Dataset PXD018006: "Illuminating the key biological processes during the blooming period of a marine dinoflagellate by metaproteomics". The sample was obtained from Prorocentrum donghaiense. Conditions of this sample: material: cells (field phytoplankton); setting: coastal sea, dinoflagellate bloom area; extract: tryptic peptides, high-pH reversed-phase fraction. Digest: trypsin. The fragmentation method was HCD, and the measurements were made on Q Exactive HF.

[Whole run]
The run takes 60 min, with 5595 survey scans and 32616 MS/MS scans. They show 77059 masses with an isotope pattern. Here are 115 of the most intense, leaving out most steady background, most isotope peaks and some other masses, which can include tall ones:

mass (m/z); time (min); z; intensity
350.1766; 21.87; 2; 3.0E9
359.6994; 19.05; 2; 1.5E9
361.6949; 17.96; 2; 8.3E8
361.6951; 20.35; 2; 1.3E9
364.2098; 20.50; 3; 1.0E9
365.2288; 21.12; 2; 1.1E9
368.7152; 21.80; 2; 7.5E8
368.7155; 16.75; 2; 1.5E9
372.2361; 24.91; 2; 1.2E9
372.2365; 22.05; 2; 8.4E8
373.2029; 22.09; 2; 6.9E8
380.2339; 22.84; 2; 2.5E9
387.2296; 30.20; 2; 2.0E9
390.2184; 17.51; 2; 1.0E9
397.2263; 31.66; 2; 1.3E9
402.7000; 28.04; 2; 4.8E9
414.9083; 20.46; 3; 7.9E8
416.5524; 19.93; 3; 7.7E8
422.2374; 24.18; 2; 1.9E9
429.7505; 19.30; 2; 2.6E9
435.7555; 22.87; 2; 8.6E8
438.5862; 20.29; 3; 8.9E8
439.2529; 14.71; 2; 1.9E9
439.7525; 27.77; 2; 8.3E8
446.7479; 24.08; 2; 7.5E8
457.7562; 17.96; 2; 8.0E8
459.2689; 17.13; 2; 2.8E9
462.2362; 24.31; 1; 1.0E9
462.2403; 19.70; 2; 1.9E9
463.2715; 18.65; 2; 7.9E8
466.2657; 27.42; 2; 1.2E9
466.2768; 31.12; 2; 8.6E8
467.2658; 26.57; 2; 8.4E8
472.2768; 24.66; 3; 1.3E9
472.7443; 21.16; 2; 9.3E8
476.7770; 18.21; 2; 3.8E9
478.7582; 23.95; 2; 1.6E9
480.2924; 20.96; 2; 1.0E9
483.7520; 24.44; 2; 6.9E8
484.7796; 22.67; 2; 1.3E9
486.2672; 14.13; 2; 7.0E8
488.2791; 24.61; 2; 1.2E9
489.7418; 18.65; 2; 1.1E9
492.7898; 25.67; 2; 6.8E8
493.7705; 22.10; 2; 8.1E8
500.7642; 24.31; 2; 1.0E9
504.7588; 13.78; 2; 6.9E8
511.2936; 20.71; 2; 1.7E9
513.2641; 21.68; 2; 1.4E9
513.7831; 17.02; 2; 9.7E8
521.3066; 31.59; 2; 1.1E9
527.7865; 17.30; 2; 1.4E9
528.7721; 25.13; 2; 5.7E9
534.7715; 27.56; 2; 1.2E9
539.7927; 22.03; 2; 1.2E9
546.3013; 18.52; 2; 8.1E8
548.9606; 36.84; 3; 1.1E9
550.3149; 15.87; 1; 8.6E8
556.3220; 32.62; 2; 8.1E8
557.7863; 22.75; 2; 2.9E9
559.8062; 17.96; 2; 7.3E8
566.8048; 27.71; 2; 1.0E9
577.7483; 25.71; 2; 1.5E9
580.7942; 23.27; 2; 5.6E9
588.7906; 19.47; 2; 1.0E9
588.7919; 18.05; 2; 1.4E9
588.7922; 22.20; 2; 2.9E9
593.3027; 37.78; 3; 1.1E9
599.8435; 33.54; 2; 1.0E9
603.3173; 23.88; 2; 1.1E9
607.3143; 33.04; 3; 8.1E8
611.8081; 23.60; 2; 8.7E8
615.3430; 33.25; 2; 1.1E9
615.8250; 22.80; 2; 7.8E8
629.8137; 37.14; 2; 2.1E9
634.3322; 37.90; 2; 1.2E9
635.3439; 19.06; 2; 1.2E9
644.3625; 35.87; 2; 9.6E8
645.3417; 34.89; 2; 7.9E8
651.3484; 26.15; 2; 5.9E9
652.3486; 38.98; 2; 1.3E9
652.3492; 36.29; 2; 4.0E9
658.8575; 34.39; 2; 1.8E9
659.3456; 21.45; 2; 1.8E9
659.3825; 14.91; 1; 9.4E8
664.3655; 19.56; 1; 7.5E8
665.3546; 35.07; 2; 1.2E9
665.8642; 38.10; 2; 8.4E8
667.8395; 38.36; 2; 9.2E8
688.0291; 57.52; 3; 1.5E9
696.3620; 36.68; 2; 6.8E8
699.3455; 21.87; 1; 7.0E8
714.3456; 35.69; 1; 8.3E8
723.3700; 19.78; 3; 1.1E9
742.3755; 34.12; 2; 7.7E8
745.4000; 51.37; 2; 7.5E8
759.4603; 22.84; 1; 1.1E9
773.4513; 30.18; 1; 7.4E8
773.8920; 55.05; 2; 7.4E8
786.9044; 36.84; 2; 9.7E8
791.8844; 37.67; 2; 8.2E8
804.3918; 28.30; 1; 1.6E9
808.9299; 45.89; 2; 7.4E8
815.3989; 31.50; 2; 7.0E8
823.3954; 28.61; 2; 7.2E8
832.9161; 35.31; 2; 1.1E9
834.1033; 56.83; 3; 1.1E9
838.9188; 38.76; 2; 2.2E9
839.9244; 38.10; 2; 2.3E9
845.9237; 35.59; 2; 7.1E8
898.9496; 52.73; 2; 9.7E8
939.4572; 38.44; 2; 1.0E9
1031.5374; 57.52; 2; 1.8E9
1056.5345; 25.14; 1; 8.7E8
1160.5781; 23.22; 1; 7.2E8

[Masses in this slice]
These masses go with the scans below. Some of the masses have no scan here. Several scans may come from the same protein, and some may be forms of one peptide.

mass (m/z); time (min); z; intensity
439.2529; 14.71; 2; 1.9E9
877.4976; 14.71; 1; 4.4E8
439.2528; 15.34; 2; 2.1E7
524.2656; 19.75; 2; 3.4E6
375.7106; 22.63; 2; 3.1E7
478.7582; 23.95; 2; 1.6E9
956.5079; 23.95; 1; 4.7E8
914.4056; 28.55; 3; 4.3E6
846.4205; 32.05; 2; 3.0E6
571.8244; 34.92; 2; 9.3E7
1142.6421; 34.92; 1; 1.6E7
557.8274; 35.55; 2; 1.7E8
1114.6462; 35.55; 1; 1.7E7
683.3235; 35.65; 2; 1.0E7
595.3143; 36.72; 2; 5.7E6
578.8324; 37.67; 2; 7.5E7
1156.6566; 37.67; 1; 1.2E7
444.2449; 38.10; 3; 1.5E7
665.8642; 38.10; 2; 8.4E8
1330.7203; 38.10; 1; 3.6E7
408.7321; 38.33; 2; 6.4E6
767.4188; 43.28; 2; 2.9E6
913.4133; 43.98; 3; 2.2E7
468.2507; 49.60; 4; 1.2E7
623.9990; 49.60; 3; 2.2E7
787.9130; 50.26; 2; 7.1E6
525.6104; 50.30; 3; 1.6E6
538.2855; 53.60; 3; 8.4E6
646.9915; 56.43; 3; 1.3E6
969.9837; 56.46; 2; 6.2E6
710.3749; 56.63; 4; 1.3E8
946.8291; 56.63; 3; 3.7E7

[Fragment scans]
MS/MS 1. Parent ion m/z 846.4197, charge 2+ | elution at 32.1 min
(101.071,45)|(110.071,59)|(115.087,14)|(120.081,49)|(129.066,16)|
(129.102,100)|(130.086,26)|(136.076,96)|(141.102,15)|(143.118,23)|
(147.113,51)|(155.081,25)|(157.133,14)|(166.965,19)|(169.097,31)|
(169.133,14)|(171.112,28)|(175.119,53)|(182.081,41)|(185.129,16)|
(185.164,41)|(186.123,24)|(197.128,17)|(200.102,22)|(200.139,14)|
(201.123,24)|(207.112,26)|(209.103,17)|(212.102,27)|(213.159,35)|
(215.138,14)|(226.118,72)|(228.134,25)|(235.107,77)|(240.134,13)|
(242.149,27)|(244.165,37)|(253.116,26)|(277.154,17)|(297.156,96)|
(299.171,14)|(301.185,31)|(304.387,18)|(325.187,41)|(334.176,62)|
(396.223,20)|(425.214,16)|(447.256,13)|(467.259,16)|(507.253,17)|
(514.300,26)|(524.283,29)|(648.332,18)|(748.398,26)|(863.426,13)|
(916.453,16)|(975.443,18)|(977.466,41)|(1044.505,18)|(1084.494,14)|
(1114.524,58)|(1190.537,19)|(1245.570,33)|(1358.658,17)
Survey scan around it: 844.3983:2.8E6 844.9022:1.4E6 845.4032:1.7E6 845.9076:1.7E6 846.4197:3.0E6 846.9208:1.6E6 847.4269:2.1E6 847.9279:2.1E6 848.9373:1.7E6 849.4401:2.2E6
Proposed peptide: YAVLMHNDAYPLER
Posterior probability: 0.90
From: Uncharacterized protein (PCOR1329_LOCUS57912, A0ABN9VGY1, Prorocentrum cordatum)
Identified fragments:
- immonium H, 110.071
- immonium Y, 136.076
- y1, 175.119
- a2, 207.112
- b2, 235.107
- b3, 334.176
- b4, 447.256
- y4, 514.300
- y6, 748.398
- y7, 863.426
- y8, 977.466
- y9, 1114.524
- y10, 1245.570
- y11, 1358.658

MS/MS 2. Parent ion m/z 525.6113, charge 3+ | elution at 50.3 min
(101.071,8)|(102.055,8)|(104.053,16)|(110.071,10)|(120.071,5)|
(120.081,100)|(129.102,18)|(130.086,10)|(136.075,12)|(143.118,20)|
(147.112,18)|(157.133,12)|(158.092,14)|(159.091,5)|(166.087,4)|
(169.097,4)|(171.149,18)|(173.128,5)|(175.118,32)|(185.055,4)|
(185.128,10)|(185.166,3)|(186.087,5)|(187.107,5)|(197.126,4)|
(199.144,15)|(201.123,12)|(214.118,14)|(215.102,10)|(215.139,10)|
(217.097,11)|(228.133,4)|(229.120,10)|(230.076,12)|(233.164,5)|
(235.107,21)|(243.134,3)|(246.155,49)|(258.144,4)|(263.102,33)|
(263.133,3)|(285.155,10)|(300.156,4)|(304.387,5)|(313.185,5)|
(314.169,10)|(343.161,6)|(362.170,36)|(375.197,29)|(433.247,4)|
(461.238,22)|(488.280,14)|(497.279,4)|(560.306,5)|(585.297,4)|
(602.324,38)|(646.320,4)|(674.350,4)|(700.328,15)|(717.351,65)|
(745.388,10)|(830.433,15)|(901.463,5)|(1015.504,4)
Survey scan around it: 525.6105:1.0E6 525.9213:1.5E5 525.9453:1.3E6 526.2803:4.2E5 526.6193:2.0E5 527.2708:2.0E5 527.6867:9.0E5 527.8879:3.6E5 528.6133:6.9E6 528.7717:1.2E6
Proposed peptide: no reliable match

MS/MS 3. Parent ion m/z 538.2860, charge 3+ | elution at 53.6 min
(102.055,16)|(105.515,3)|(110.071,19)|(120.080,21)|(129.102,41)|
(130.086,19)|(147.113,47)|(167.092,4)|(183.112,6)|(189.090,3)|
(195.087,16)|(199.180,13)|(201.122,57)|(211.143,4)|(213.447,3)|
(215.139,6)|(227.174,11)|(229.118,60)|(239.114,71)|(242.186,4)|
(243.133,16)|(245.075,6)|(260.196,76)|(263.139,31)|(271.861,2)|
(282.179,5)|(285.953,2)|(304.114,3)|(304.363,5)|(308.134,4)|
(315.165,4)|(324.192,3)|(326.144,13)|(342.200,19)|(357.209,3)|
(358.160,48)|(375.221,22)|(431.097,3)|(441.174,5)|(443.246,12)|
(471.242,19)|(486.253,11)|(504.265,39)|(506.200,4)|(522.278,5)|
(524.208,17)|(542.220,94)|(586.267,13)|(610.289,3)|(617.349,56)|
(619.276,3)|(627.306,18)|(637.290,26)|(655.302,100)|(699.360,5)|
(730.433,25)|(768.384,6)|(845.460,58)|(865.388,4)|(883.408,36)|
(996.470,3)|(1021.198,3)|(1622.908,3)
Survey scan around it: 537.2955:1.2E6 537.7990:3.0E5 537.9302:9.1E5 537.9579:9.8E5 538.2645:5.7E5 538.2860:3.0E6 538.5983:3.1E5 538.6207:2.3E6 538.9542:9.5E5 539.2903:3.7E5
Proposed peptide: THSTDILDLLEDLK
Posterior probability: 0.50
Runners-up: THSTDILDLLEDIK (prob. 0.50)
Mass alone cannot separate the I and L versions.
From: Uncharacterized protein (PCOR1329_LOCUS79703, A0ABN9XTJ8, Prorocentrum cordatum)
Identified fragments for the first candidate:
- immonium E, 102.055
- immonium H, 110.071
- y1-H2O, 129.102
- y1-NH3, 130.086
- y1, 147.113
- int. IL-CO, 199.180
- int. DI-CO, 201.122
- int. LE-CO, 215.139
- int. IL, 227.174
- int. DI, 229.118
- b2, 239.114
- y2-H2O, 242.186
- int. LE, 243.133
- int. ED, 245.075
- y2, 260.196
- int. STD, 304.114
- b3-H2O, 308.134
- b3, 326.144
- int. DIL, 342.200
- y3-H2O, 357.209
- int. LED, 358.160
- y3, 375.221
- int. HSTD, 441.174
- int. TDIL, 443.246
- int. DLLE, 471.242
- y4-H2O, 486.253
- y4, 504.265
- b5-H2O, 524.208
- b5, 542.220
- y5, 617.349
- a6, 627.306
- b6-H2O, 637.290
- b6, 655.302
- y6, 730.433
- b7, 768.384
- y7, 845.460
- b8, 883.408

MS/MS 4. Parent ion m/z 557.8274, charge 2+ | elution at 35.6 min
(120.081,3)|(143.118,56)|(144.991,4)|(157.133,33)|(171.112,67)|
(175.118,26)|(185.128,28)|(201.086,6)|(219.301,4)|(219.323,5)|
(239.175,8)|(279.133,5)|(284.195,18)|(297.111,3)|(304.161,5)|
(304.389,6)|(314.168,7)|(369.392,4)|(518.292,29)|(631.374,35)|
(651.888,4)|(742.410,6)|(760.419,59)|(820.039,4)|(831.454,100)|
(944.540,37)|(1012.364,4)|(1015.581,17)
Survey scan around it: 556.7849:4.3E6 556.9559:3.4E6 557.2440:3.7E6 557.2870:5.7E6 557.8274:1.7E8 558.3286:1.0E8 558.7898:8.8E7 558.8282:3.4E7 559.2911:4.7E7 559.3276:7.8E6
Proposed peptide: VAIAELTLER
Posterior probability: 0.99
From: FAD-binding FR-type domain-containing protein (PCOR1329_LOCUS68538, A0ABN9WLQ7, Prorocentrum cordatum)
Identified fragments:
- a2, 143.118
- int. AI-CO, 157.133
- b2, 171.112
- y1, 175.118
- int. AI, 185.128
- int. AE, 201.086
- b3, 284.195
- y2, 304.161
- int. IAE, 314.168
- y4, 518.292
- y5, 631.374
- y6-H2O, 742.410
- y6, 760.419
- y7, 831.454
- y8, 944.540
- y9, 1015.581

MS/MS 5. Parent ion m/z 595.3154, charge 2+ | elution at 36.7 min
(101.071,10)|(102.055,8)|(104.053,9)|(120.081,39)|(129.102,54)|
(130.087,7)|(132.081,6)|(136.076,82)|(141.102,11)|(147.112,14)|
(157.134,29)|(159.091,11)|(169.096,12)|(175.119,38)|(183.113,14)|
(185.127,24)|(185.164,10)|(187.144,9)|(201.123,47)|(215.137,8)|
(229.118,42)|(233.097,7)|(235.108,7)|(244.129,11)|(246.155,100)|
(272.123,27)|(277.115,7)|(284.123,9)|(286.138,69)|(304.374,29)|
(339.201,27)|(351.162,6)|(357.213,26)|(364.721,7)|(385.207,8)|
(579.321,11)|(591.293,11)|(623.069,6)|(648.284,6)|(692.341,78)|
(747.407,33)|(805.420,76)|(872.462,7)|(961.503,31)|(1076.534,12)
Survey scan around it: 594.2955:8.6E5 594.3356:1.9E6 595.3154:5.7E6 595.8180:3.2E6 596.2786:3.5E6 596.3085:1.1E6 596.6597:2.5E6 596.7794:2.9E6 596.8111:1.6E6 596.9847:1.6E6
Proposed peptide: IDGVLTMVDAR
Posterior probability: 0.99
From: CobW C-terminal domain-containing protein (PCOR1329_LOCUS48801, A0ABN9UIC9, Prorocentrum cordatum)
Identified fragments:
- immonium M, 104.053
- y1, 175.119
- int. LT-CO, 187.144
- a2, 201.123
- int. LT, 215.137
- b2, 229.118
- int. TM, 233.097
- y2, 246.155
- int. DGV, 272.123
- b3, 286.138
- a4, 357.213
- b4, 385.207
- y5, 591.293
- y6, 692.341
- y7, 805.420
- y9, 961.503
- y10, 1076.534

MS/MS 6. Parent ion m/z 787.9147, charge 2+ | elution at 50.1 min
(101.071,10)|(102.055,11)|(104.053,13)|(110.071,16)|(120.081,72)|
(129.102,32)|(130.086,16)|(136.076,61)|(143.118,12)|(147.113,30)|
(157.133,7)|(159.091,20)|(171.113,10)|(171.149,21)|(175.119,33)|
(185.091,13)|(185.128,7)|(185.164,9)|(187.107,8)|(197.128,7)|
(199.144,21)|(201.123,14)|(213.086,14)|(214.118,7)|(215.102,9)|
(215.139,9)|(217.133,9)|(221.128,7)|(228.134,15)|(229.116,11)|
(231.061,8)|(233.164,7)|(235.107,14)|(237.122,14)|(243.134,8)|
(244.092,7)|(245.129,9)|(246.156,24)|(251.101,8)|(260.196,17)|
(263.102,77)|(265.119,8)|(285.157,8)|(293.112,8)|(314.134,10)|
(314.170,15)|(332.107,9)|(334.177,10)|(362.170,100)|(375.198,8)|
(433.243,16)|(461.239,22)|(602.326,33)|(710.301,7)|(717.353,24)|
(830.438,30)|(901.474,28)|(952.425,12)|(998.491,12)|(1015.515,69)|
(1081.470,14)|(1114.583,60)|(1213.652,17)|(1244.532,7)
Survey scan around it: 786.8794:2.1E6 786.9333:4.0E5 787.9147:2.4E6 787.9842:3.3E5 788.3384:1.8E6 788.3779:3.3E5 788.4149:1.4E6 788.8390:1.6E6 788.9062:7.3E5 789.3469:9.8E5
Proposed peptide: none found

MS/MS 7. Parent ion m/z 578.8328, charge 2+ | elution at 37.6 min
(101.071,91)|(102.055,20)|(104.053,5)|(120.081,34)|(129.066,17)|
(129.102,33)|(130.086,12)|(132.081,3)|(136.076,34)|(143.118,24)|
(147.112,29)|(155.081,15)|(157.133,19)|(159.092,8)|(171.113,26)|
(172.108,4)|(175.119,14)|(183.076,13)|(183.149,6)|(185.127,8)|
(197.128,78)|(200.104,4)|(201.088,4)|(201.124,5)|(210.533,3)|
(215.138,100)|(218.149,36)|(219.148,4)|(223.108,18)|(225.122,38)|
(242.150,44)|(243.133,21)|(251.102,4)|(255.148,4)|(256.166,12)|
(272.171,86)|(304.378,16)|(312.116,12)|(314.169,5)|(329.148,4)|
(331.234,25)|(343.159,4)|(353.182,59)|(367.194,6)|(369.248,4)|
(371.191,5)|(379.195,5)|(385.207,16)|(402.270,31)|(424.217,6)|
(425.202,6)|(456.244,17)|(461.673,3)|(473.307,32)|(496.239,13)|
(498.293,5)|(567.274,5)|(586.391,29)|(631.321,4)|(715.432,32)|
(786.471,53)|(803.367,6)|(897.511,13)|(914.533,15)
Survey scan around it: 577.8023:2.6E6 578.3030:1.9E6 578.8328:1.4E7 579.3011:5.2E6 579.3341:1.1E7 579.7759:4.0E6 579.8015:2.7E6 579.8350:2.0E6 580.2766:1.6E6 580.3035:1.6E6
Proposed peptide: ELQAELAALAK
Posterior probability: 0.99
From: a variant or close relative of Uncharacterized protein (PCOR1329_LOCUS79703, A0ABN9XTJ8, Prorocentrum cordatum)
Identified fragments:
- immonium Q, 101.071
- a1, 102.055
- y1-H2O, 129.102
- y1-NH3, 130.086
- y1, 147.112
- int. LA-CO, 157.133
- int. QA-CO, 172.108
- int. AE-H2O, 183.076
- int. LA, 185.127
- int. QA, 200.104
- int. AE, 201.088
- y2-NH3, 201.124
- a2, 215.138
- y2, 218.149
- b2-H2O, 225.122
- int. LQ, 242.150
- b2, 243.133
- int. LAA, 256.166
- int. AEL, 314.169
- y3, 331.234
- b3-H2O, 353.182
- int. LAAL, 369.248
- b3, 371.191
- int. AELA, 385.207
- y4, 402.270
- b4-H2O, 424.217
- b4-NH3, 425.202
- y5, 473.307
- y6, 586.391
- y7, 715.432
- y8, 786.471
- y9, 914.533

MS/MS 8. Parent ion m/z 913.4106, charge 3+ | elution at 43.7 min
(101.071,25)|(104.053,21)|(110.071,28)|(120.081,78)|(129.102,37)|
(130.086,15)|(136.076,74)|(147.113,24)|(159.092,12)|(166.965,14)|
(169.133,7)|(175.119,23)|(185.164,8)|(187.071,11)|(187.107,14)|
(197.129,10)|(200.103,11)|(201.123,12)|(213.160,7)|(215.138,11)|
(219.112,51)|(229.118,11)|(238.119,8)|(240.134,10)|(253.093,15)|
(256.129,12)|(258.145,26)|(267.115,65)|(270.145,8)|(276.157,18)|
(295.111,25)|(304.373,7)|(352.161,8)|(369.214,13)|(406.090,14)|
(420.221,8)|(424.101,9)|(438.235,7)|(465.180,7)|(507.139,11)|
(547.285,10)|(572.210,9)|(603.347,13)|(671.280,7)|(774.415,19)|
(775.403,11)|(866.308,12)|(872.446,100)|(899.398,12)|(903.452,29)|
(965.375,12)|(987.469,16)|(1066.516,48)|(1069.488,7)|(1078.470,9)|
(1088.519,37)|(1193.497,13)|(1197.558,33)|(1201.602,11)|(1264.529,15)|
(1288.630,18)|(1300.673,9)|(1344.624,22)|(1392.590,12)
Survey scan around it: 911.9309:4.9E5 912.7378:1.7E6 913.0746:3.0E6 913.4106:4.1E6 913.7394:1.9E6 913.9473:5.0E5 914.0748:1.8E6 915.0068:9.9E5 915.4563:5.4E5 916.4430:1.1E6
Proposed peptide: YMSTMHDVLDAQFMYENLRDEK via the M+2 peak
Posterior probability: 0.75
Runners-up: YMATM(+15.99)HDVLDAQFMYENLRDEK via the M+2 peak (prob. 0.15)
Different peptides fit this precursor.
Identified fragments for the first candidate:
- immonium Q, 101.071
- immonium M, 104.053
- immonium H, 110.071
- immonium F, 120.081
- y1-H2O, 129.102
- y1-NH3, 130.086
- immonium Y, 136.076
- y1, 147.113
- int. VL-CO, 185.164
- int. DA, 187.071
- int. AQ, 200.103
- int. LD-CO, 201.123
- int. VL, 213.160
- int. LD, 229.118
- int. HD, 253.093
- y2-H2O, 258.145
- a2, 267.115
- y2, 276.157
- b2, 295.111
- int. HDV, 352.161
- b4-H2O, 465.180
- y4, 547.285
- y6, 774.415
- b7, 866.308
- y7, 903.452
- y8, 1066.516
- b9, 1078.470
- b10, 1193.497
- y9, 1197.558
- b11, 1264.529
- y10, 1344.624
- b12, 1392.590

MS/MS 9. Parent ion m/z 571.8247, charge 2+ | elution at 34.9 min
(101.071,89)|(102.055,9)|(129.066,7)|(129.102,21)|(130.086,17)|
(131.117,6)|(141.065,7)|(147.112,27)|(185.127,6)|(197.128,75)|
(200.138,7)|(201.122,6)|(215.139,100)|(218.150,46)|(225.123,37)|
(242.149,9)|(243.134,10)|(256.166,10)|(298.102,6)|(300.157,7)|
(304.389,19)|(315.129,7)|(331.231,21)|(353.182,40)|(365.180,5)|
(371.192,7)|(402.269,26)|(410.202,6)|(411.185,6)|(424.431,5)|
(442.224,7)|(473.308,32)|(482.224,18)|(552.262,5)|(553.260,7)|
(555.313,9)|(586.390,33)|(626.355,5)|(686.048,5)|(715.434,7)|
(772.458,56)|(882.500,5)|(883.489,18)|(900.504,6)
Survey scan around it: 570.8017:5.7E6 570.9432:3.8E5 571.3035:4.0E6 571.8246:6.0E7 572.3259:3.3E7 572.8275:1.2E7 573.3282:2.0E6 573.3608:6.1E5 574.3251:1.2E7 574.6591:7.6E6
Proposed peptide: ELQGELAALAK
Posterior probability: 0.99
From: Uncharacterized protein (PCOR1329_LOCUS79703, A0ABN9XTJ8, Prorocentrum cordatum)
Identified fragments:
- immonium Q, 101.071
- a1, 102.055
- y1-H2O, 129.102
- y1-NH3, 130.086
- y1, 147.112
- int. LA, 185.127
- y2-H2O, 200.138
- y2-NH3, 201.122
- a2, 215.139
- y2, 218.150
- b2-H2O, 225.123
- int. LQ, 242.149
- b2, 243.134
- int. LAA, 256.166
- int. GEL, 300.157
- int. QGE, 315.129
- y3, 331.231
- b3-H2O, 353.182
- b3, 371.192
- y4, 402.269
- b4-H2O, 410.202
- b4-NH3, 411.185
- y5, 473.308
- y6, 586.390
- y7, 715.434
- y8, 772.458
- y9-H2O, 882.500
- y9-NH3, 883.489
- y9, 900.504

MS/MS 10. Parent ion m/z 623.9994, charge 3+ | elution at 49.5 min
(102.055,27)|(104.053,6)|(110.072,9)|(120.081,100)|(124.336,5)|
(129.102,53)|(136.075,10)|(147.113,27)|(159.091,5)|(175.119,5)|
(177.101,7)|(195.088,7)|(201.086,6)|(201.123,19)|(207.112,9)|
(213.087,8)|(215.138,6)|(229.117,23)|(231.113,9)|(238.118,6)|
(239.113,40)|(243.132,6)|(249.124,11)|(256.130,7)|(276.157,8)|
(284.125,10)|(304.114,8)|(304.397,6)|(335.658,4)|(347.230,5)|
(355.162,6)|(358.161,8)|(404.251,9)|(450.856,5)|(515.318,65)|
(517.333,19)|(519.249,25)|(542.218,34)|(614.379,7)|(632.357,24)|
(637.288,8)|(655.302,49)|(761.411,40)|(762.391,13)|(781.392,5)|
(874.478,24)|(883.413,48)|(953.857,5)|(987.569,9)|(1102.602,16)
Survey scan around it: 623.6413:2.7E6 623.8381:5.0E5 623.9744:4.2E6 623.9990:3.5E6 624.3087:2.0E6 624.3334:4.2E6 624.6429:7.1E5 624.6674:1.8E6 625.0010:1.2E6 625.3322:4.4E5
Proposed peptide: THSTDILDLLEDLKEK
Posterior probability: 0.50
Runners-up: THSTDILDLLEDIKEK (prob. 0.50)
Mass alone cannot separate the I and L versions.
From: Uncharacterized protein (PCOR1329_LOCUS79703, A0ABN9XTJ8, Prorocentrum cordatum)
Identified fragments for the first candidate:
- immonium E, 102.055
- immonium H, 110.072
- y1-H2O, 129.102
- y1, 147.113
- int. DI-CO, 201.123
- int. LE-CO, 215.138
- int. DI, 229.117
- b2, 239.113
- int. LE, 243.132
- y2, 276.157
- int. STD, 304.114
- int. LED, 358.161
- y3, 404.251
- y4, 517.333
- b5, 542.218
- y5, 632.357
- b6-H2O, 637.288
- b6, 655.302
- y6, 761.411
- y7, 874.478
- b8, 883.413
- y8, 987.569
- y9, 1102.602

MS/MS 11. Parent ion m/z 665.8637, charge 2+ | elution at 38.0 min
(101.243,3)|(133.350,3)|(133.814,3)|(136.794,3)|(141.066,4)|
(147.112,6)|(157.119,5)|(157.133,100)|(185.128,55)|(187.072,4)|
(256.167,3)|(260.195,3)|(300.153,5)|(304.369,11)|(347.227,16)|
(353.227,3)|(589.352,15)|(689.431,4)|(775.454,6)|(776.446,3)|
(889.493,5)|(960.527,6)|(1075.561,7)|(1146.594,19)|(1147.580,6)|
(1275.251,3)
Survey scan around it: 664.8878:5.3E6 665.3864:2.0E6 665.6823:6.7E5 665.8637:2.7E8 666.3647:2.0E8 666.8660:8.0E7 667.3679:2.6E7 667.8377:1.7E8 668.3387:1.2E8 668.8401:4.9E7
Proposed peptide: ALADANSVLESIK
Posterior probability: 0.99
From: Uncharacterized protein (PCOR1329_LOCUS79703, A0ABN9XTJ8, Prorocentrum cordatum)
Identified fragments:
- y1, 147.112
- a2, 157.133
- b2, 185.128
- int. AD, 187.072
- b3, 256.167
- y2, 260.195
- int. LAD, 300.153
- y3, 347.227
- y5, 589.352
- y7, 775.454
- y8, 889.493
- y9, 960.527
- y10, 1075.561
- y11, 1146.594

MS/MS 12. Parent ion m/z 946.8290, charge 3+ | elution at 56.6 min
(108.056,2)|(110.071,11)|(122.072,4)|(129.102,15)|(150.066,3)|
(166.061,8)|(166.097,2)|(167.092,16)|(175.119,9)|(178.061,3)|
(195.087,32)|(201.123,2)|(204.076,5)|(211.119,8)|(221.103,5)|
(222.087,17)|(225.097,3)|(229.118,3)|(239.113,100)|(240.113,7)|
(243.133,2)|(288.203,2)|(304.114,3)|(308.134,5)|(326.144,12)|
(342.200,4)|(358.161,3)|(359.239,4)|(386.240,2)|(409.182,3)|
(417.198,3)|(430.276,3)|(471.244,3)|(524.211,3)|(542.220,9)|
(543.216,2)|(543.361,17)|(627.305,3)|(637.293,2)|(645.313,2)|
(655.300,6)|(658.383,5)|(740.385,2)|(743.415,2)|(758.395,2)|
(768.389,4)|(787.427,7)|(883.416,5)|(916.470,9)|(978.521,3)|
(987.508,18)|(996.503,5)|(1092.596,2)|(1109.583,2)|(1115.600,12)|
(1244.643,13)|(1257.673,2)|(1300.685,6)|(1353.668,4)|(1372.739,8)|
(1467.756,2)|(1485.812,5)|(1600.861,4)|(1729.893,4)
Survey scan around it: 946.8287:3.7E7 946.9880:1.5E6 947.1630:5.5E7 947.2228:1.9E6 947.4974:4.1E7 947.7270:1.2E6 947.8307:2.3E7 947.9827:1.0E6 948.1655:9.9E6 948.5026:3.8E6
Proposed peptide: THSTDILDLLEDLKEKAEEDLAALR
Posterior probability: 0.50
Runners-up: THSTDILDLLEDIKEKAEEDLAALR (prob. 0.50)
Mass alone cannot separate the I and L versions.
From: Uncharacterized protein (PCOR1329_LOCUS79703, A0ABN9XTJ8, Prorocentrum cordatum)
Identified fragments for the first candidate:
- immonium H, 110.071
- y1, 175.119
- int. DI-CO, 201.123
- a2, 211.119
- b2-H2O, 221.103
- int. HS, 225.097
- int. DI, 229.118
- b2, 239.113
- int. LE, 243.133
- y2, 288.203
- int. STD, 304.114
- b3-H2O, 308.134
- b3, 326.144
- int. DIL, 342.200
- int. LED, 358.161
- y3, 359.239
- int. KEK, 386.240
- b4-H2O, 409.182
- int. STDI, 417.198
- y4, 430.276
- int. DLLE, 471.244
- b5-H2O, 524.211
- b5, 542.220
- y5, 543.361
- a6, 627.305
- b6-H2O, 637.293
- b6, 655.300
- y6, 658.383
- y13++, 743.415
- b7, 768.389
- y7, 787.427
- b8, 883.416
- y8, 916.470
- y9, 987.508
- b9, 996.503
- y19++, 1092.596
- b10, 1109.583
- y10, 1115.600
- y11, 1244.643
- y23++, 1300.685
- y12, 1372.739
- y13, 1485.812
- y14, 1600.861
- y15, 1729.893

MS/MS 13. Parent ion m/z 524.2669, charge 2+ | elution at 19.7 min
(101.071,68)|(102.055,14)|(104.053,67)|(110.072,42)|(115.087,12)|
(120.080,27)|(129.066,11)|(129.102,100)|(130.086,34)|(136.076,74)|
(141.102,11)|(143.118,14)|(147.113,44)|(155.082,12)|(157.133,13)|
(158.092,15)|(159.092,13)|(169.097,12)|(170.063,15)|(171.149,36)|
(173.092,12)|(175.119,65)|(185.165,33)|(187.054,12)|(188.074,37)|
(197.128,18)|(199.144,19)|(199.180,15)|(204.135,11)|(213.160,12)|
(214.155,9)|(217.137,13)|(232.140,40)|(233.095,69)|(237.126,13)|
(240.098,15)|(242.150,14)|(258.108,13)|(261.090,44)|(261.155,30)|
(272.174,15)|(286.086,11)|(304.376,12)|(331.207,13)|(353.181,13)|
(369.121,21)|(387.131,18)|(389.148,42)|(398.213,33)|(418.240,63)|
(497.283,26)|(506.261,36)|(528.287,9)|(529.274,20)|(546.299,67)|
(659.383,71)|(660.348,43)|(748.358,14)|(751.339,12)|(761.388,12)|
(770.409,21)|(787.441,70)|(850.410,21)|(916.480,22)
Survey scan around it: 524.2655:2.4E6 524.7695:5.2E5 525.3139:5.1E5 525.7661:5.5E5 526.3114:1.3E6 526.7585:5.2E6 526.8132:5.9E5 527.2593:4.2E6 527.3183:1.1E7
Proposed peptide: not identified

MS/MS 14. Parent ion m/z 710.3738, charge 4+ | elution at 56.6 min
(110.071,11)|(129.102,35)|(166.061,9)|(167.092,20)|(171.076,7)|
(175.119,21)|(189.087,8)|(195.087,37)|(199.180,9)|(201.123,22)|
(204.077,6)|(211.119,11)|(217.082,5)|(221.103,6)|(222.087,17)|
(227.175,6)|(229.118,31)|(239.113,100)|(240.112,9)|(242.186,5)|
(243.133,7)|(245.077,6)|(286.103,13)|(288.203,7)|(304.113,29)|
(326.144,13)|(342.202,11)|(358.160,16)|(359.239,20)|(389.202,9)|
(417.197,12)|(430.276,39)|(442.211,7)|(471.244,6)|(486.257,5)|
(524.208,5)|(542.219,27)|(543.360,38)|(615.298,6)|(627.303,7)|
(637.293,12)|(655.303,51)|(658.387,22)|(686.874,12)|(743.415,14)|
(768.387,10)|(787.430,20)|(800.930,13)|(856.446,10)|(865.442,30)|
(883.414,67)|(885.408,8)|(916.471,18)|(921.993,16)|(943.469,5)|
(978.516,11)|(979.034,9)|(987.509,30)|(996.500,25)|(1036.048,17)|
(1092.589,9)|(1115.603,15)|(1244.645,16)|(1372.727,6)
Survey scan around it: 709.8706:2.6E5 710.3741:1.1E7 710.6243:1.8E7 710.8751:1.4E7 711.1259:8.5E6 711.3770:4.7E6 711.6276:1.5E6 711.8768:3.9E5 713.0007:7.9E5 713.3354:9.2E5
Proposed peptide: THSTDILDLLEDLKEKAEEDLAALR
Posterior probability: 0.50
Runners-up: THSTDILDLLEDIKEKAEEDLAALR (prob. 0.50)
Mass alone cannot separate the I and L versions.
From: Uncharacterized protein (PCOR1329_LOCUS79703, A0ABN9XTJ8, Prorocentrum cordatum)
Identified fragments for the first candidate:
- immonium H, 110.071
- int. ST-H2O, 171.076
- y1, 175.119
- int. ST, 189.087
- int. IL-CO, 199.180
- int. DI-CO, 201.123
- a2, 211.119
- int. TD, 217.082
- b2-H2O, 221.103
- int. IL, 227.175
- int. DI, 229.118
- b2, 239.113
- int. LK, 242.186
- int. LE, 243.133
- int. ED, 245.077
- int. STD-H2O, 286.103
- y2, 288.203
- int. STD, 304.113
- b3, 326.144
- int. DIL, 342.202
- int. LED, 358.160
- y3, 359.239
- int. STDI, 417.197
- y4, 430.276
- b8++, 442.211
- int. DLLE, 471.244
- int. EDLK, 486.257
- b5-H2O, 524.208
- b5, 542.219
- y5, 543.360
- b6-H2O, 637.293
- b6, 655.303
- y6, 658.387
- y12++, 686.874
- y13++, 743.415
- b7, 768.387
- y7, 787.430
- y14++, 800.930
- y15-H2O++, 856.446
- b8, 883.414
- y8, 916.471
- y16++, 921.993
- y9, 987.509
- b9, 996.500
- y18++, 1036.048
- y19++, 1092.589
- y10, 1115.603
- y11, 1244.645

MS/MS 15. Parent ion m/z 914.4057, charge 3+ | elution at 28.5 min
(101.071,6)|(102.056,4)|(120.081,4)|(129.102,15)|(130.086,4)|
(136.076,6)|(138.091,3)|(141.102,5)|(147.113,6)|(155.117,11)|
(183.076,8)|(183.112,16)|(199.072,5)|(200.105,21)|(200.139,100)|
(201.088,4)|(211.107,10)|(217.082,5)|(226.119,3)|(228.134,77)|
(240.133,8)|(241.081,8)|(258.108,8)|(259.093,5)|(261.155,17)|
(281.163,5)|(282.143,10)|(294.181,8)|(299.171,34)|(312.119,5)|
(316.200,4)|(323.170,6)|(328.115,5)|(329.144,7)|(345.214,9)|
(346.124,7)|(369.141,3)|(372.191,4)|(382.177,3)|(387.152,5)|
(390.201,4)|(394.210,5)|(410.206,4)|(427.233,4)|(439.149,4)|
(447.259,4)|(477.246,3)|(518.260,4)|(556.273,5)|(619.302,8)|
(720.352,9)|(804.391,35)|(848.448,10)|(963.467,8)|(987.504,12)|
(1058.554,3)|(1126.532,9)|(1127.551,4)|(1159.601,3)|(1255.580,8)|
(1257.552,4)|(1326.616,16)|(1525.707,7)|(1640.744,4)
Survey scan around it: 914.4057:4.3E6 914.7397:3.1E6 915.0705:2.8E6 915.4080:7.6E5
Proposed peptide: NLAQEESEEADSQAEYD(+14.02)KATQENK
Posterior probability: 0.15
Runners-up: NLAQEESEEADSQAE(+14.02)YDKATQENK (prob. 0.10); NLAQEESEEADSQAEYDK(+14.02)ATQENK (prob. 0.10)
The peaks do not settle the modification site.
From: Uncharacterized protein (PCOR1329_LOCUS79703, A0ABN9XTJ8, Prorocentrum cordatum), if the peptide is right
Identified fragments for the first candidate:
- immonium Q, 101.071
- immonium E, 102.056
- y1-H2O, 129.102
- y1-NH3, 130.086
- immonium Y, 136.076
- y1, 147.113
- int. EA-H2O, 183.076
- int. ES-H2O, 199.072
- a2, 200.139
- int. EA, 201.088
- b2-NH3, 211.107
- int. ES, 217.082
- b2, 228.134
- int. EE-H2O, 241.081
- int. QE, 258.108
- int. EE, 259.093
- y2, 261.155
- b3-H2O, 281.163
- b3-NH3, 282.143
- b3, 299.171
- int. EES-H2O, 328.115
- int. AQE, 329.144
- int. EES, 346.124
- int. QEE-H2O, 369.141
- y3-H2O, 372.191
- int. QEE, 387.152
- y3, 390.201
- b4-NH3, 410.206
- b4, 427.233
- y4, 518.260
- b5, 556.273
- y5, 619.302
- y22++, 1257.552
- y13, 1525.707
- y14, 1640.744

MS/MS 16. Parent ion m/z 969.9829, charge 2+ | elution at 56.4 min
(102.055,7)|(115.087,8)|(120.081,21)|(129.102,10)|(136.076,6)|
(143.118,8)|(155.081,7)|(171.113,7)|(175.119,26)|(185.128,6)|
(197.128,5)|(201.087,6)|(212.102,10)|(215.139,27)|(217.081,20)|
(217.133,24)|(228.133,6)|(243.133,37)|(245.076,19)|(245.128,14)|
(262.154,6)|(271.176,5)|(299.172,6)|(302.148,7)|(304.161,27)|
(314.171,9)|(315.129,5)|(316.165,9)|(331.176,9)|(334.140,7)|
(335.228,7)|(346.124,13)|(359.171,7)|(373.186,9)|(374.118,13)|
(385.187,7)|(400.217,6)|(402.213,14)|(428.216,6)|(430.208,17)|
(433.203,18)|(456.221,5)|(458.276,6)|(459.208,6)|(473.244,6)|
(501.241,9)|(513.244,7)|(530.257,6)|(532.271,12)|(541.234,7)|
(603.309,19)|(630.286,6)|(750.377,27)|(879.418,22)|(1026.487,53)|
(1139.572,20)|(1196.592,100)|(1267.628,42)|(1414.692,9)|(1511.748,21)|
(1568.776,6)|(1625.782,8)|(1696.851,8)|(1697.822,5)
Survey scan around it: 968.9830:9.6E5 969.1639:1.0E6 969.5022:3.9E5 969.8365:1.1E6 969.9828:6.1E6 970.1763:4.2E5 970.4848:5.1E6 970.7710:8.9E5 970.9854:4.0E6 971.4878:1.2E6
Proposed peptide: LEAGGPFAGLFEFAVEER
Posterior probability: 0.99
From: Ubiquitin carboxyl-terminal hydrolase (PCOR1329_LOCUS67104, A0ABN9WK10, Prorocentrum cordatum)
Identified fragments:
- immonium E, 102.055
- immonium F, 120.081
- int. GL-CO, 143.118
- int. GP, 155.081
- int. GL, 171.113
- y1, 175.119
- int. EA, 201.087
- int. GGP, 212.102
- a2, 215.139
- int. PF-CO, 217.133
- b2, 243.133
- int. PF, 245.128
- int. GPF, 302.148
- y2, 304.161
- b3, 314.171
- int. EAGG, 315.129
- int. PFA, 316.165
- int. GGPF, 359.171
- int. GPFA, 373.186
- a5, 400.217
- b5, 428.216
- y3, 433.203
- y4, 532.271
- y5, 603.309
- y6, 750.377
- y7, 879.418
- y8, 1026.487
- y9, 1139.572
- y10, 1196.592
- y11, 1267.628
- y12, 1414.692
- y13, 1511.748
- y14, 1568.776
- y15, 1625.782

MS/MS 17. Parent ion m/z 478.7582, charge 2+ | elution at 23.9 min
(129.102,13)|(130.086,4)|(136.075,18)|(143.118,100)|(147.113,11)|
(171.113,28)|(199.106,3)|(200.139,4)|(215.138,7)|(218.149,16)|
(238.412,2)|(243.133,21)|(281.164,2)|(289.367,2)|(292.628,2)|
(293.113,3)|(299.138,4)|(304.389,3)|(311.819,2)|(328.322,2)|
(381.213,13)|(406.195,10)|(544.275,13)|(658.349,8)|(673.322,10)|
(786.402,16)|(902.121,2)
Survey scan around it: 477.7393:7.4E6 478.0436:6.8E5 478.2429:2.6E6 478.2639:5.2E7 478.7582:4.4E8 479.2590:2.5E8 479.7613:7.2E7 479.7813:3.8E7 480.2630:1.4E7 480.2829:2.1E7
Proposed peptide: AVLEYYAK
Posterior probability: 0.99
From: Uncharacterized protein (PCOR1329_LOCUS79703, A0ABN9XTJ8, Prorocentrum cordatum)
Identified fragments:
- y1-H2O, 129.102
- y1-NH3, 130.086
- immonium Y, 136.075
- a2, 143.118
- y1, 147.113
- b2, 171.113
- y2-H2O, 200.139
- int. LE-CO, 215.138
- y2, 218.149
- int. LE, 243.133
- int. EY, 293.113
- y3, 381.213
- int. LEY, 406.195
- y4, 544.275
- y5, 673.322
- y6, 786.402

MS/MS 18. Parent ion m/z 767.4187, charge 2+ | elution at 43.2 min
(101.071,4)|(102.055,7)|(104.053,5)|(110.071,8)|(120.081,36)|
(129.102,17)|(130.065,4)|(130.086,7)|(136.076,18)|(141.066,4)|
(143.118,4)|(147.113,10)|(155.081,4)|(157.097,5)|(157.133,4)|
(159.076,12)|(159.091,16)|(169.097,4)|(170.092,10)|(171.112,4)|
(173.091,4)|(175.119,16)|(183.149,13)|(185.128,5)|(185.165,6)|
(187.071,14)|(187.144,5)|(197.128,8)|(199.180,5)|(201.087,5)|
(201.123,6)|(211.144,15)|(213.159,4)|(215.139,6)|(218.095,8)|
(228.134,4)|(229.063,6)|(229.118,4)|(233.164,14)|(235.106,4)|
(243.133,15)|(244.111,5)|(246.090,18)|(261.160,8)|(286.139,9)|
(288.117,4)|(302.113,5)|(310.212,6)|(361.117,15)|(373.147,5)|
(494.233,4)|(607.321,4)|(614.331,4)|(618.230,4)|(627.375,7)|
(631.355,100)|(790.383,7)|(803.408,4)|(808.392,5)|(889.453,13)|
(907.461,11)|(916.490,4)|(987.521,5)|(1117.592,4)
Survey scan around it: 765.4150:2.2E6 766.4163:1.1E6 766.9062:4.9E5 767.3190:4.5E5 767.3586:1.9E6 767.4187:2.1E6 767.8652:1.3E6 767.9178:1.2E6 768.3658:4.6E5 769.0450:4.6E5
Proposed peptide: VHEQLGGSVPIVGEL
Posterior probability: 0.85
From: Uncharacterized protein (PMIC02512_LOCUS2091, A0A7S2X3Q8, Prorocentrum micans)
Identified fragments:
- immonium Q, 101.071
- immonium E, 102.055
- immonium H, 110.071
- y2-H2O, 243.133
- b4, 494.233
- b5, 607.321
- y6, 627.375
- b8-H2O, 790.383
- b8, 808.392
- b9-H2O, 889.453
- b9, 907.461
- b11, 1117.592

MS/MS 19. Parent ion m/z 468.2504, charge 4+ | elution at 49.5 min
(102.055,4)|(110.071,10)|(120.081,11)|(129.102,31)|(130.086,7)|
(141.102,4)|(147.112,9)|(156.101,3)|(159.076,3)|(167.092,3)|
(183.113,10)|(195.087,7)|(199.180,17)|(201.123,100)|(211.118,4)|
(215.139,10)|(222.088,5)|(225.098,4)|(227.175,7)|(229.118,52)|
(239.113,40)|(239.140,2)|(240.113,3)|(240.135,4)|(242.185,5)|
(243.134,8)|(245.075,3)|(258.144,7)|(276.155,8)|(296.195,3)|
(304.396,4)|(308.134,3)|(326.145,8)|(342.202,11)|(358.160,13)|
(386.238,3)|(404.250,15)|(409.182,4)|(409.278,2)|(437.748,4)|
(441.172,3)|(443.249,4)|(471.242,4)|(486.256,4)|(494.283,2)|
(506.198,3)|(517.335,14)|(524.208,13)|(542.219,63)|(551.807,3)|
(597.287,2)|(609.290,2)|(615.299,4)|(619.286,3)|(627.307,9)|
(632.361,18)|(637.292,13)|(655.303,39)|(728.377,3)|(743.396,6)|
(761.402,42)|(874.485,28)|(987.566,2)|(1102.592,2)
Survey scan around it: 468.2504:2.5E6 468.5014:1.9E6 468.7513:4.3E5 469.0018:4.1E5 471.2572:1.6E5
Proposed peptide: THSTDILDLLEDLKEK
Posterior probability: 0.50
Runners-up: THSTDILDLLEDIKEK (prob. 0.50)
Mass alone cannot separate the I and L versions.
From: Uncharacterized protein (PCOR1329_LOCUS79703, A0ABN9XTJ8, Prorocentrum cordatum)
Identified fragments for the first candidate:
- immonium E, 102.055
- immonium H, 110.071
- y1-H2O, 129.102
- y1-NH3, 130.086
- y1, 147.112
- int. IL-CO, 199.180
- int. DI-CO, 201.123
- a2, 211.118
- int. LE-CO, 215.139
- int. HS, 225.098
- int. IL, 227.175
- int. DI, 229.118
- b2, 239.113
- int. LK, 242.185
- int. LE, 243.134
- int. ED, 245.075
- y2-H2O, 258.144
- y2, 276.155
- b3-H2O, 308.134
- b3, 326.145
- int. DIL, 342.202
- int. LED, 358.160
- y3-H2O, 386.238
- y3, 404.250
- b4-H2O, 409.182
- y7++, 437.748
- int. HSTD, 441.172
- int. TDIL, 443.249
- int. DLLE, 471.242
- int. EDLK, 486.256
- y4, 517.335
- b5-H2O, 524.208
- b5, 542.219
- y9++, 551.807
- a6, 627.307
- y5, 632.361
- b6-H2O, 637.292
- b6, 655.303
- y6-H2O, 743.396
- y6, 761.402
- y7, 874.485
- y8, 987.566
- y9, 1102.592

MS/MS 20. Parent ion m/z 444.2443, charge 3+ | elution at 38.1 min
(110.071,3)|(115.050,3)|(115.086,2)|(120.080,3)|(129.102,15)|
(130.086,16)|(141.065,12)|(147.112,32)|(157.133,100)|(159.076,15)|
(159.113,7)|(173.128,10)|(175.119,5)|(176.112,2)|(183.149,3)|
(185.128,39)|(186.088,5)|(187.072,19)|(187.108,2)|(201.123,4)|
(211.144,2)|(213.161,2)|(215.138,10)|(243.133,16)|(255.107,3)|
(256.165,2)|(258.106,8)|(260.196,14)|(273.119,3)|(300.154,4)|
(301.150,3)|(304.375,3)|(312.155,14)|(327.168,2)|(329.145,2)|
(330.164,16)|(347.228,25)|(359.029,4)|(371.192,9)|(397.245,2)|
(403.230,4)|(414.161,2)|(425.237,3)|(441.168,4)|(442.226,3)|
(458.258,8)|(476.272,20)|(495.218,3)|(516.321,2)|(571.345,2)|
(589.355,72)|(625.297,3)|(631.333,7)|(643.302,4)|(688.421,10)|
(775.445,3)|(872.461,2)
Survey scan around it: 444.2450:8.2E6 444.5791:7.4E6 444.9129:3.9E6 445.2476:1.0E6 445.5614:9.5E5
The same neutral mass as scan 11, in a different charge state and at about the same time. Recurring here: that scan's b2, b3, y1, y2, y3 and y5.
Proposed peptide: ALADANSVLESIK
Posterior probability: 0.99
From: Uncharacterized protein (PCOR1329_LOCUS79703, A0ABN9XTJ8, Prorocentrum cordatum)
Identified fragments:
- y1-H2O, 129.102
- y1-NH3, 130.086
- y1, 147.112
- a2, 157.133
- int. AD-CO, 159.076
- int. SV-CO, 159.113
- int. SI-CO, 173.128
- b2, 185.128
- int. AN, 186.088
- int. AD, 187.072
- int. SV, 187.108
- int. SI, 201.123
- int. VL, 213.161
- int. LE-CO, 215.138
- int. LE, 243.133
- int. ANS-H2O, 255.107
- b3, 256.165
- int. ADA, 258.106
- y2, 260.196
- int. ANS, 273.119
- int. LAD, 300.154
- int. NSV, 301.150
- int. LES-H2O, 312.155
- int. LES, 330.164
- y3, 347.228
- b4, 371.192
- b5, 442.226
- y4-H2O, 458.258
- y4, 476.272
- y5-H2O, 571.345
- y5, 589.355
- b7-H2O, 625.297
- b7, 643.302
- y6, 688.421

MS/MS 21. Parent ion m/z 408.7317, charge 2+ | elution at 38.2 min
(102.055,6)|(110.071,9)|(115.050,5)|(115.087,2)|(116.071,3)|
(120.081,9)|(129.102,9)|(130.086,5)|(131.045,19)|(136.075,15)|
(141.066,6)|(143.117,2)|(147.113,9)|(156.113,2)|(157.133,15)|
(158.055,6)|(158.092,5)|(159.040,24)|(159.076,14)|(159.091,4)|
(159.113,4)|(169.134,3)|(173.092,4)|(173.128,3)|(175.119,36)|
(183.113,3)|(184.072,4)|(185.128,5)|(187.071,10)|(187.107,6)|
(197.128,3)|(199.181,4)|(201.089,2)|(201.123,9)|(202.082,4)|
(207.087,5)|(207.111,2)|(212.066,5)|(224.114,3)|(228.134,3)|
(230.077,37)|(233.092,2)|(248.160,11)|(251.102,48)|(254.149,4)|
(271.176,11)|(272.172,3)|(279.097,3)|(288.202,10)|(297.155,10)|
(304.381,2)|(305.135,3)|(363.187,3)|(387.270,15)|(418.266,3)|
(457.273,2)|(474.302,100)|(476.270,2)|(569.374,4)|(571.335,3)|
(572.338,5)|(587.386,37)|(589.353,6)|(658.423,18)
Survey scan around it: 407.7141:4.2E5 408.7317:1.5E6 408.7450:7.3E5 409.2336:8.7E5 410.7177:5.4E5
Proposed peptide: (+43.01)-DALSVLR
Posterior probability: 0.85
From: Uncharacterized protein (PCOR1329_LOCUS79703, A0ABN9XTJ8, Prorocentrum cordatum)
Identified fragments:
- a1, 131.045
- int. AL-CO, 157.133
- y1-NH3, 158.092
- b1, 159.040
- int. SV-CO, 159.113
- int. LS-CO, 173.128
- y1, 175.119
- int. LS-H2O, 183.113
- int. AL, 185.128
- int. SV, 187.107
- int. LS, 201.123
- a2, 202.082
- b2-H2O, 212.066
- b2, 230.077
- y2-NH3, 271.176
- y2, 288.202
- y3, 387.270
- y4-NH3, 457.273
- y4, 474.302
- y5-H2O, 569.374
- y5, 587.386
- y6, 658.423

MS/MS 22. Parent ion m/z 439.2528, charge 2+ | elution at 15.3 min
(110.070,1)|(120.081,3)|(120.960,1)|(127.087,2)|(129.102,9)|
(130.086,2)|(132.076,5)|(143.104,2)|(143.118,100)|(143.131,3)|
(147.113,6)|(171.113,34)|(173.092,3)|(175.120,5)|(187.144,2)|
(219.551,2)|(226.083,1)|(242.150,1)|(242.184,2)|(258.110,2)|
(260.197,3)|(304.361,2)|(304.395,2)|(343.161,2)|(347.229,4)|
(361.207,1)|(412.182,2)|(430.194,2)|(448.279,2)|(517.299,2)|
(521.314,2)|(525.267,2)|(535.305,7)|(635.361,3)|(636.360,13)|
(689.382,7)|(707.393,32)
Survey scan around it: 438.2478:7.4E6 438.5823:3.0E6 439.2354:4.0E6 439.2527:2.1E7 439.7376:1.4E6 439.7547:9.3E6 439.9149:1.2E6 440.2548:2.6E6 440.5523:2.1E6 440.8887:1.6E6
Proposed peptide: AVATSTSLK
Posterior probability: 0.99
From: Uncharacterized protein (PCOR1329_LOCUS79703, A0ABN9XTJ8, Prorocentrum cordatum)
Identified fragments:
- y1-H2O, 129.102
- y1-NH3, 130.086
- a2, 143.118
- y1, 147.113
- b2, 171.113
- int. AT, 173.092
- b3, 242.150
- y2-H2O, 242.184
- y2, 260.197
- y3, 347.229
- y4, 448.279
- y5-H2O, 517.299
- y5, 535.305
- y6, 636.360
- y7-H2O, 689.382
- y7, 707.393

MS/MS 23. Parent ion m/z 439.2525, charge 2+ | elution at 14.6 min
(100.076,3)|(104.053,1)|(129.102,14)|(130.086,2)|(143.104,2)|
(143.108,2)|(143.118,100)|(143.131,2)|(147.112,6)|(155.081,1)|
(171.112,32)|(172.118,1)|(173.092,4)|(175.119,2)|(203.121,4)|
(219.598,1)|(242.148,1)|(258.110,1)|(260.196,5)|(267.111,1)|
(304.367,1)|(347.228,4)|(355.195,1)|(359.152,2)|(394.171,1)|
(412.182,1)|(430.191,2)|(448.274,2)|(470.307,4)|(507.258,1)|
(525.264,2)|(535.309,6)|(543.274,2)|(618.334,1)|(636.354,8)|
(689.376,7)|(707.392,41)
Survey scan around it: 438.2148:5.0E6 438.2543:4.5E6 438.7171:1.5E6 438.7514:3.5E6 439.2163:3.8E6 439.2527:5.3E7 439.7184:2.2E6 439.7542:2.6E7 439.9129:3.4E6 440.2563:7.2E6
Same precursor as scan 22. Recurring here: that scan's b3, y1, y2, y3, y4, y5, y6 and y7.
Proposed peptide: AVATSTSLK
Posterior probability: 0.99
From: Uncharacterized protein (PCOR1329_LOCUS79703, A0ABN9XTJ8, Prorocentrum cordatum)
Identified fragments:
- y1-H2O, 129.102
- y1-NH3, 130.086
- a2, 143.118
- y1, 147.112
- int. AT-H2O, 155.081
- b2, 171.112
- b2 isotope, 172.118
- int. AT, 173.092
- b3, 242.148
- y2, 260.196
- y3, 347.228
- y4, 448.274
- y5, 535.309
- y6, 636.354
- y7-H2O, 689.376
- y7, 707.392

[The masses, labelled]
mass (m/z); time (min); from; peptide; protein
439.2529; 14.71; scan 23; AVATSTSLK; Uncharacterized protein (A0ABN9XTJ8)
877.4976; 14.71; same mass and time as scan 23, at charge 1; AVATSTSLK; Uncharacterized protein (A0ABN9XTJ8)
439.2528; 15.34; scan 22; AVATSTSLK; Uncharacterized protein (A0ABN9XTJ8)
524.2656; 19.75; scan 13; not assigned; -
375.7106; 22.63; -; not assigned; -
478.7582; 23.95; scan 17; AVLEYYAK; Uncharacterized protein (A0ABN9XTJ8)
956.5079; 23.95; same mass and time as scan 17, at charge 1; AVLEYYAK; Uncharacterized protein (A0ABN9XTJ8)
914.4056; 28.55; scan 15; NLAQEESEEADSQAEYD(+14.02)KATQENK (only a guess); Uncharacterized protein (A0ABN9XTJ8), if the peptide is right
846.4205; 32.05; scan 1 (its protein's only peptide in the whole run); YAVLMHNDAYPLER; Uncharacterized protein (A0ABN9VGY1) (rests on one peptide)
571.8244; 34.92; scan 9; ELQGELAALAK; Uncharacterized protein (A0ABN9XTJ8)
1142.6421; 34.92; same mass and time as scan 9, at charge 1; ELQGELAALAK; Uncharacterized protein (A0ABN9XTJ8)
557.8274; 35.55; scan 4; VAIAELTLER; FAD-binding FR-type domain-containing protein (A0ABN9WLQ7)
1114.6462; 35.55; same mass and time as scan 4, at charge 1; VAIAELTLER; FAD-binding FR-type domain-containing protein (A0ABN9WLQ7)
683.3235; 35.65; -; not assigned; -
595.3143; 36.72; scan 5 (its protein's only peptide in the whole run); IDGVLTMVDAR; CobW C-terminal domain-containing protein (A0ABN9UIC9) (rests on one peptide)
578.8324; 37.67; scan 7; ELQAELAALAK; a variant or close relative of Uncharacterized protein (A0ABN9XTJ8)
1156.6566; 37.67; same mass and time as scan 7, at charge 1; ELQAELAALAK; a variant or close relative of Uncharacterized protein (A0ABN9XTJ8)
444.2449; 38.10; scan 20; ALADANSVLESIK; Uncharacterized protein (A0ABN9XTJ8)
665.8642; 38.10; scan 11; ALADANSVLESIK; Uncharacterized protein (A0ABN9XTJ8)
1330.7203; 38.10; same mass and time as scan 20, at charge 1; ALADANSVLESIK; Uncharacterized protein (A0ABN9XTJ8)
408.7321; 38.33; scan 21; (+43.01)-DALSVLR; Uncharacterized protein (A0ABN9XTJ8)
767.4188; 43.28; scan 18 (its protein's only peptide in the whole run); VHEQLGGSVPIVGEL; Uncharacterized protein (A0A7S2X3Q8) (rests on one peptide)
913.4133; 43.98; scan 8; YMSTMHDVLDAQFMYENLRDEK via the M+2 peak (uncertain); -
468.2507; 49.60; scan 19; THSTDILDLLEDLKEK (I or L uncertain); Uncharacterized protein (A0ABN9XTJ8)
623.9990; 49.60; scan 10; THSTDILDLLEDLKEK (I or L uncertain); Uncharacterized protein (A0ABN9XTJ8)
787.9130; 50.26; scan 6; not assigned; -
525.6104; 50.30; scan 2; not assigned; -
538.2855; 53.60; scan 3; THSTDILDLLEDLK (I or L uncertain); Uncharacterized protein (A0ABN9XTJ8)
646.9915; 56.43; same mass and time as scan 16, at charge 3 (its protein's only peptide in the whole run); LEAGGPFAGLFEFAVEER; Ubiquitin carboxyl-terminal hydrolase (A0ABN9WK10) (rests on one peptide)
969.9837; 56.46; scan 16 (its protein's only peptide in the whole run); LEAGGPFAGLFEFAVEER; Ubiquitin carboxyl-terminal hydrolase (A0ABN9WK10) (rests on one peptide)
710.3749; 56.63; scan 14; THSTDILDLLEDLKEKAEEDLAALR (I or L uncertain); Uncharacterized protein (A0ABN9XTJ8)
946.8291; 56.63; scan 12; THSTDILDLLEDLKEKAEEDLAALR (I or L uncertain); Uncharacterized protein (A0ABN9XTJ8)

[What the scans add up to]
- Scans 3, 7, 9, 10, 11, 12, 14, 17, 19, 20, 21, 22 and 23: 9 peptides of Uncharacterized protein (PCOR1329_LOCUS79703, A0ABN9XTJ8, Prorocentrum cordatum) or of its close relatives. Scan 15 may belong here too.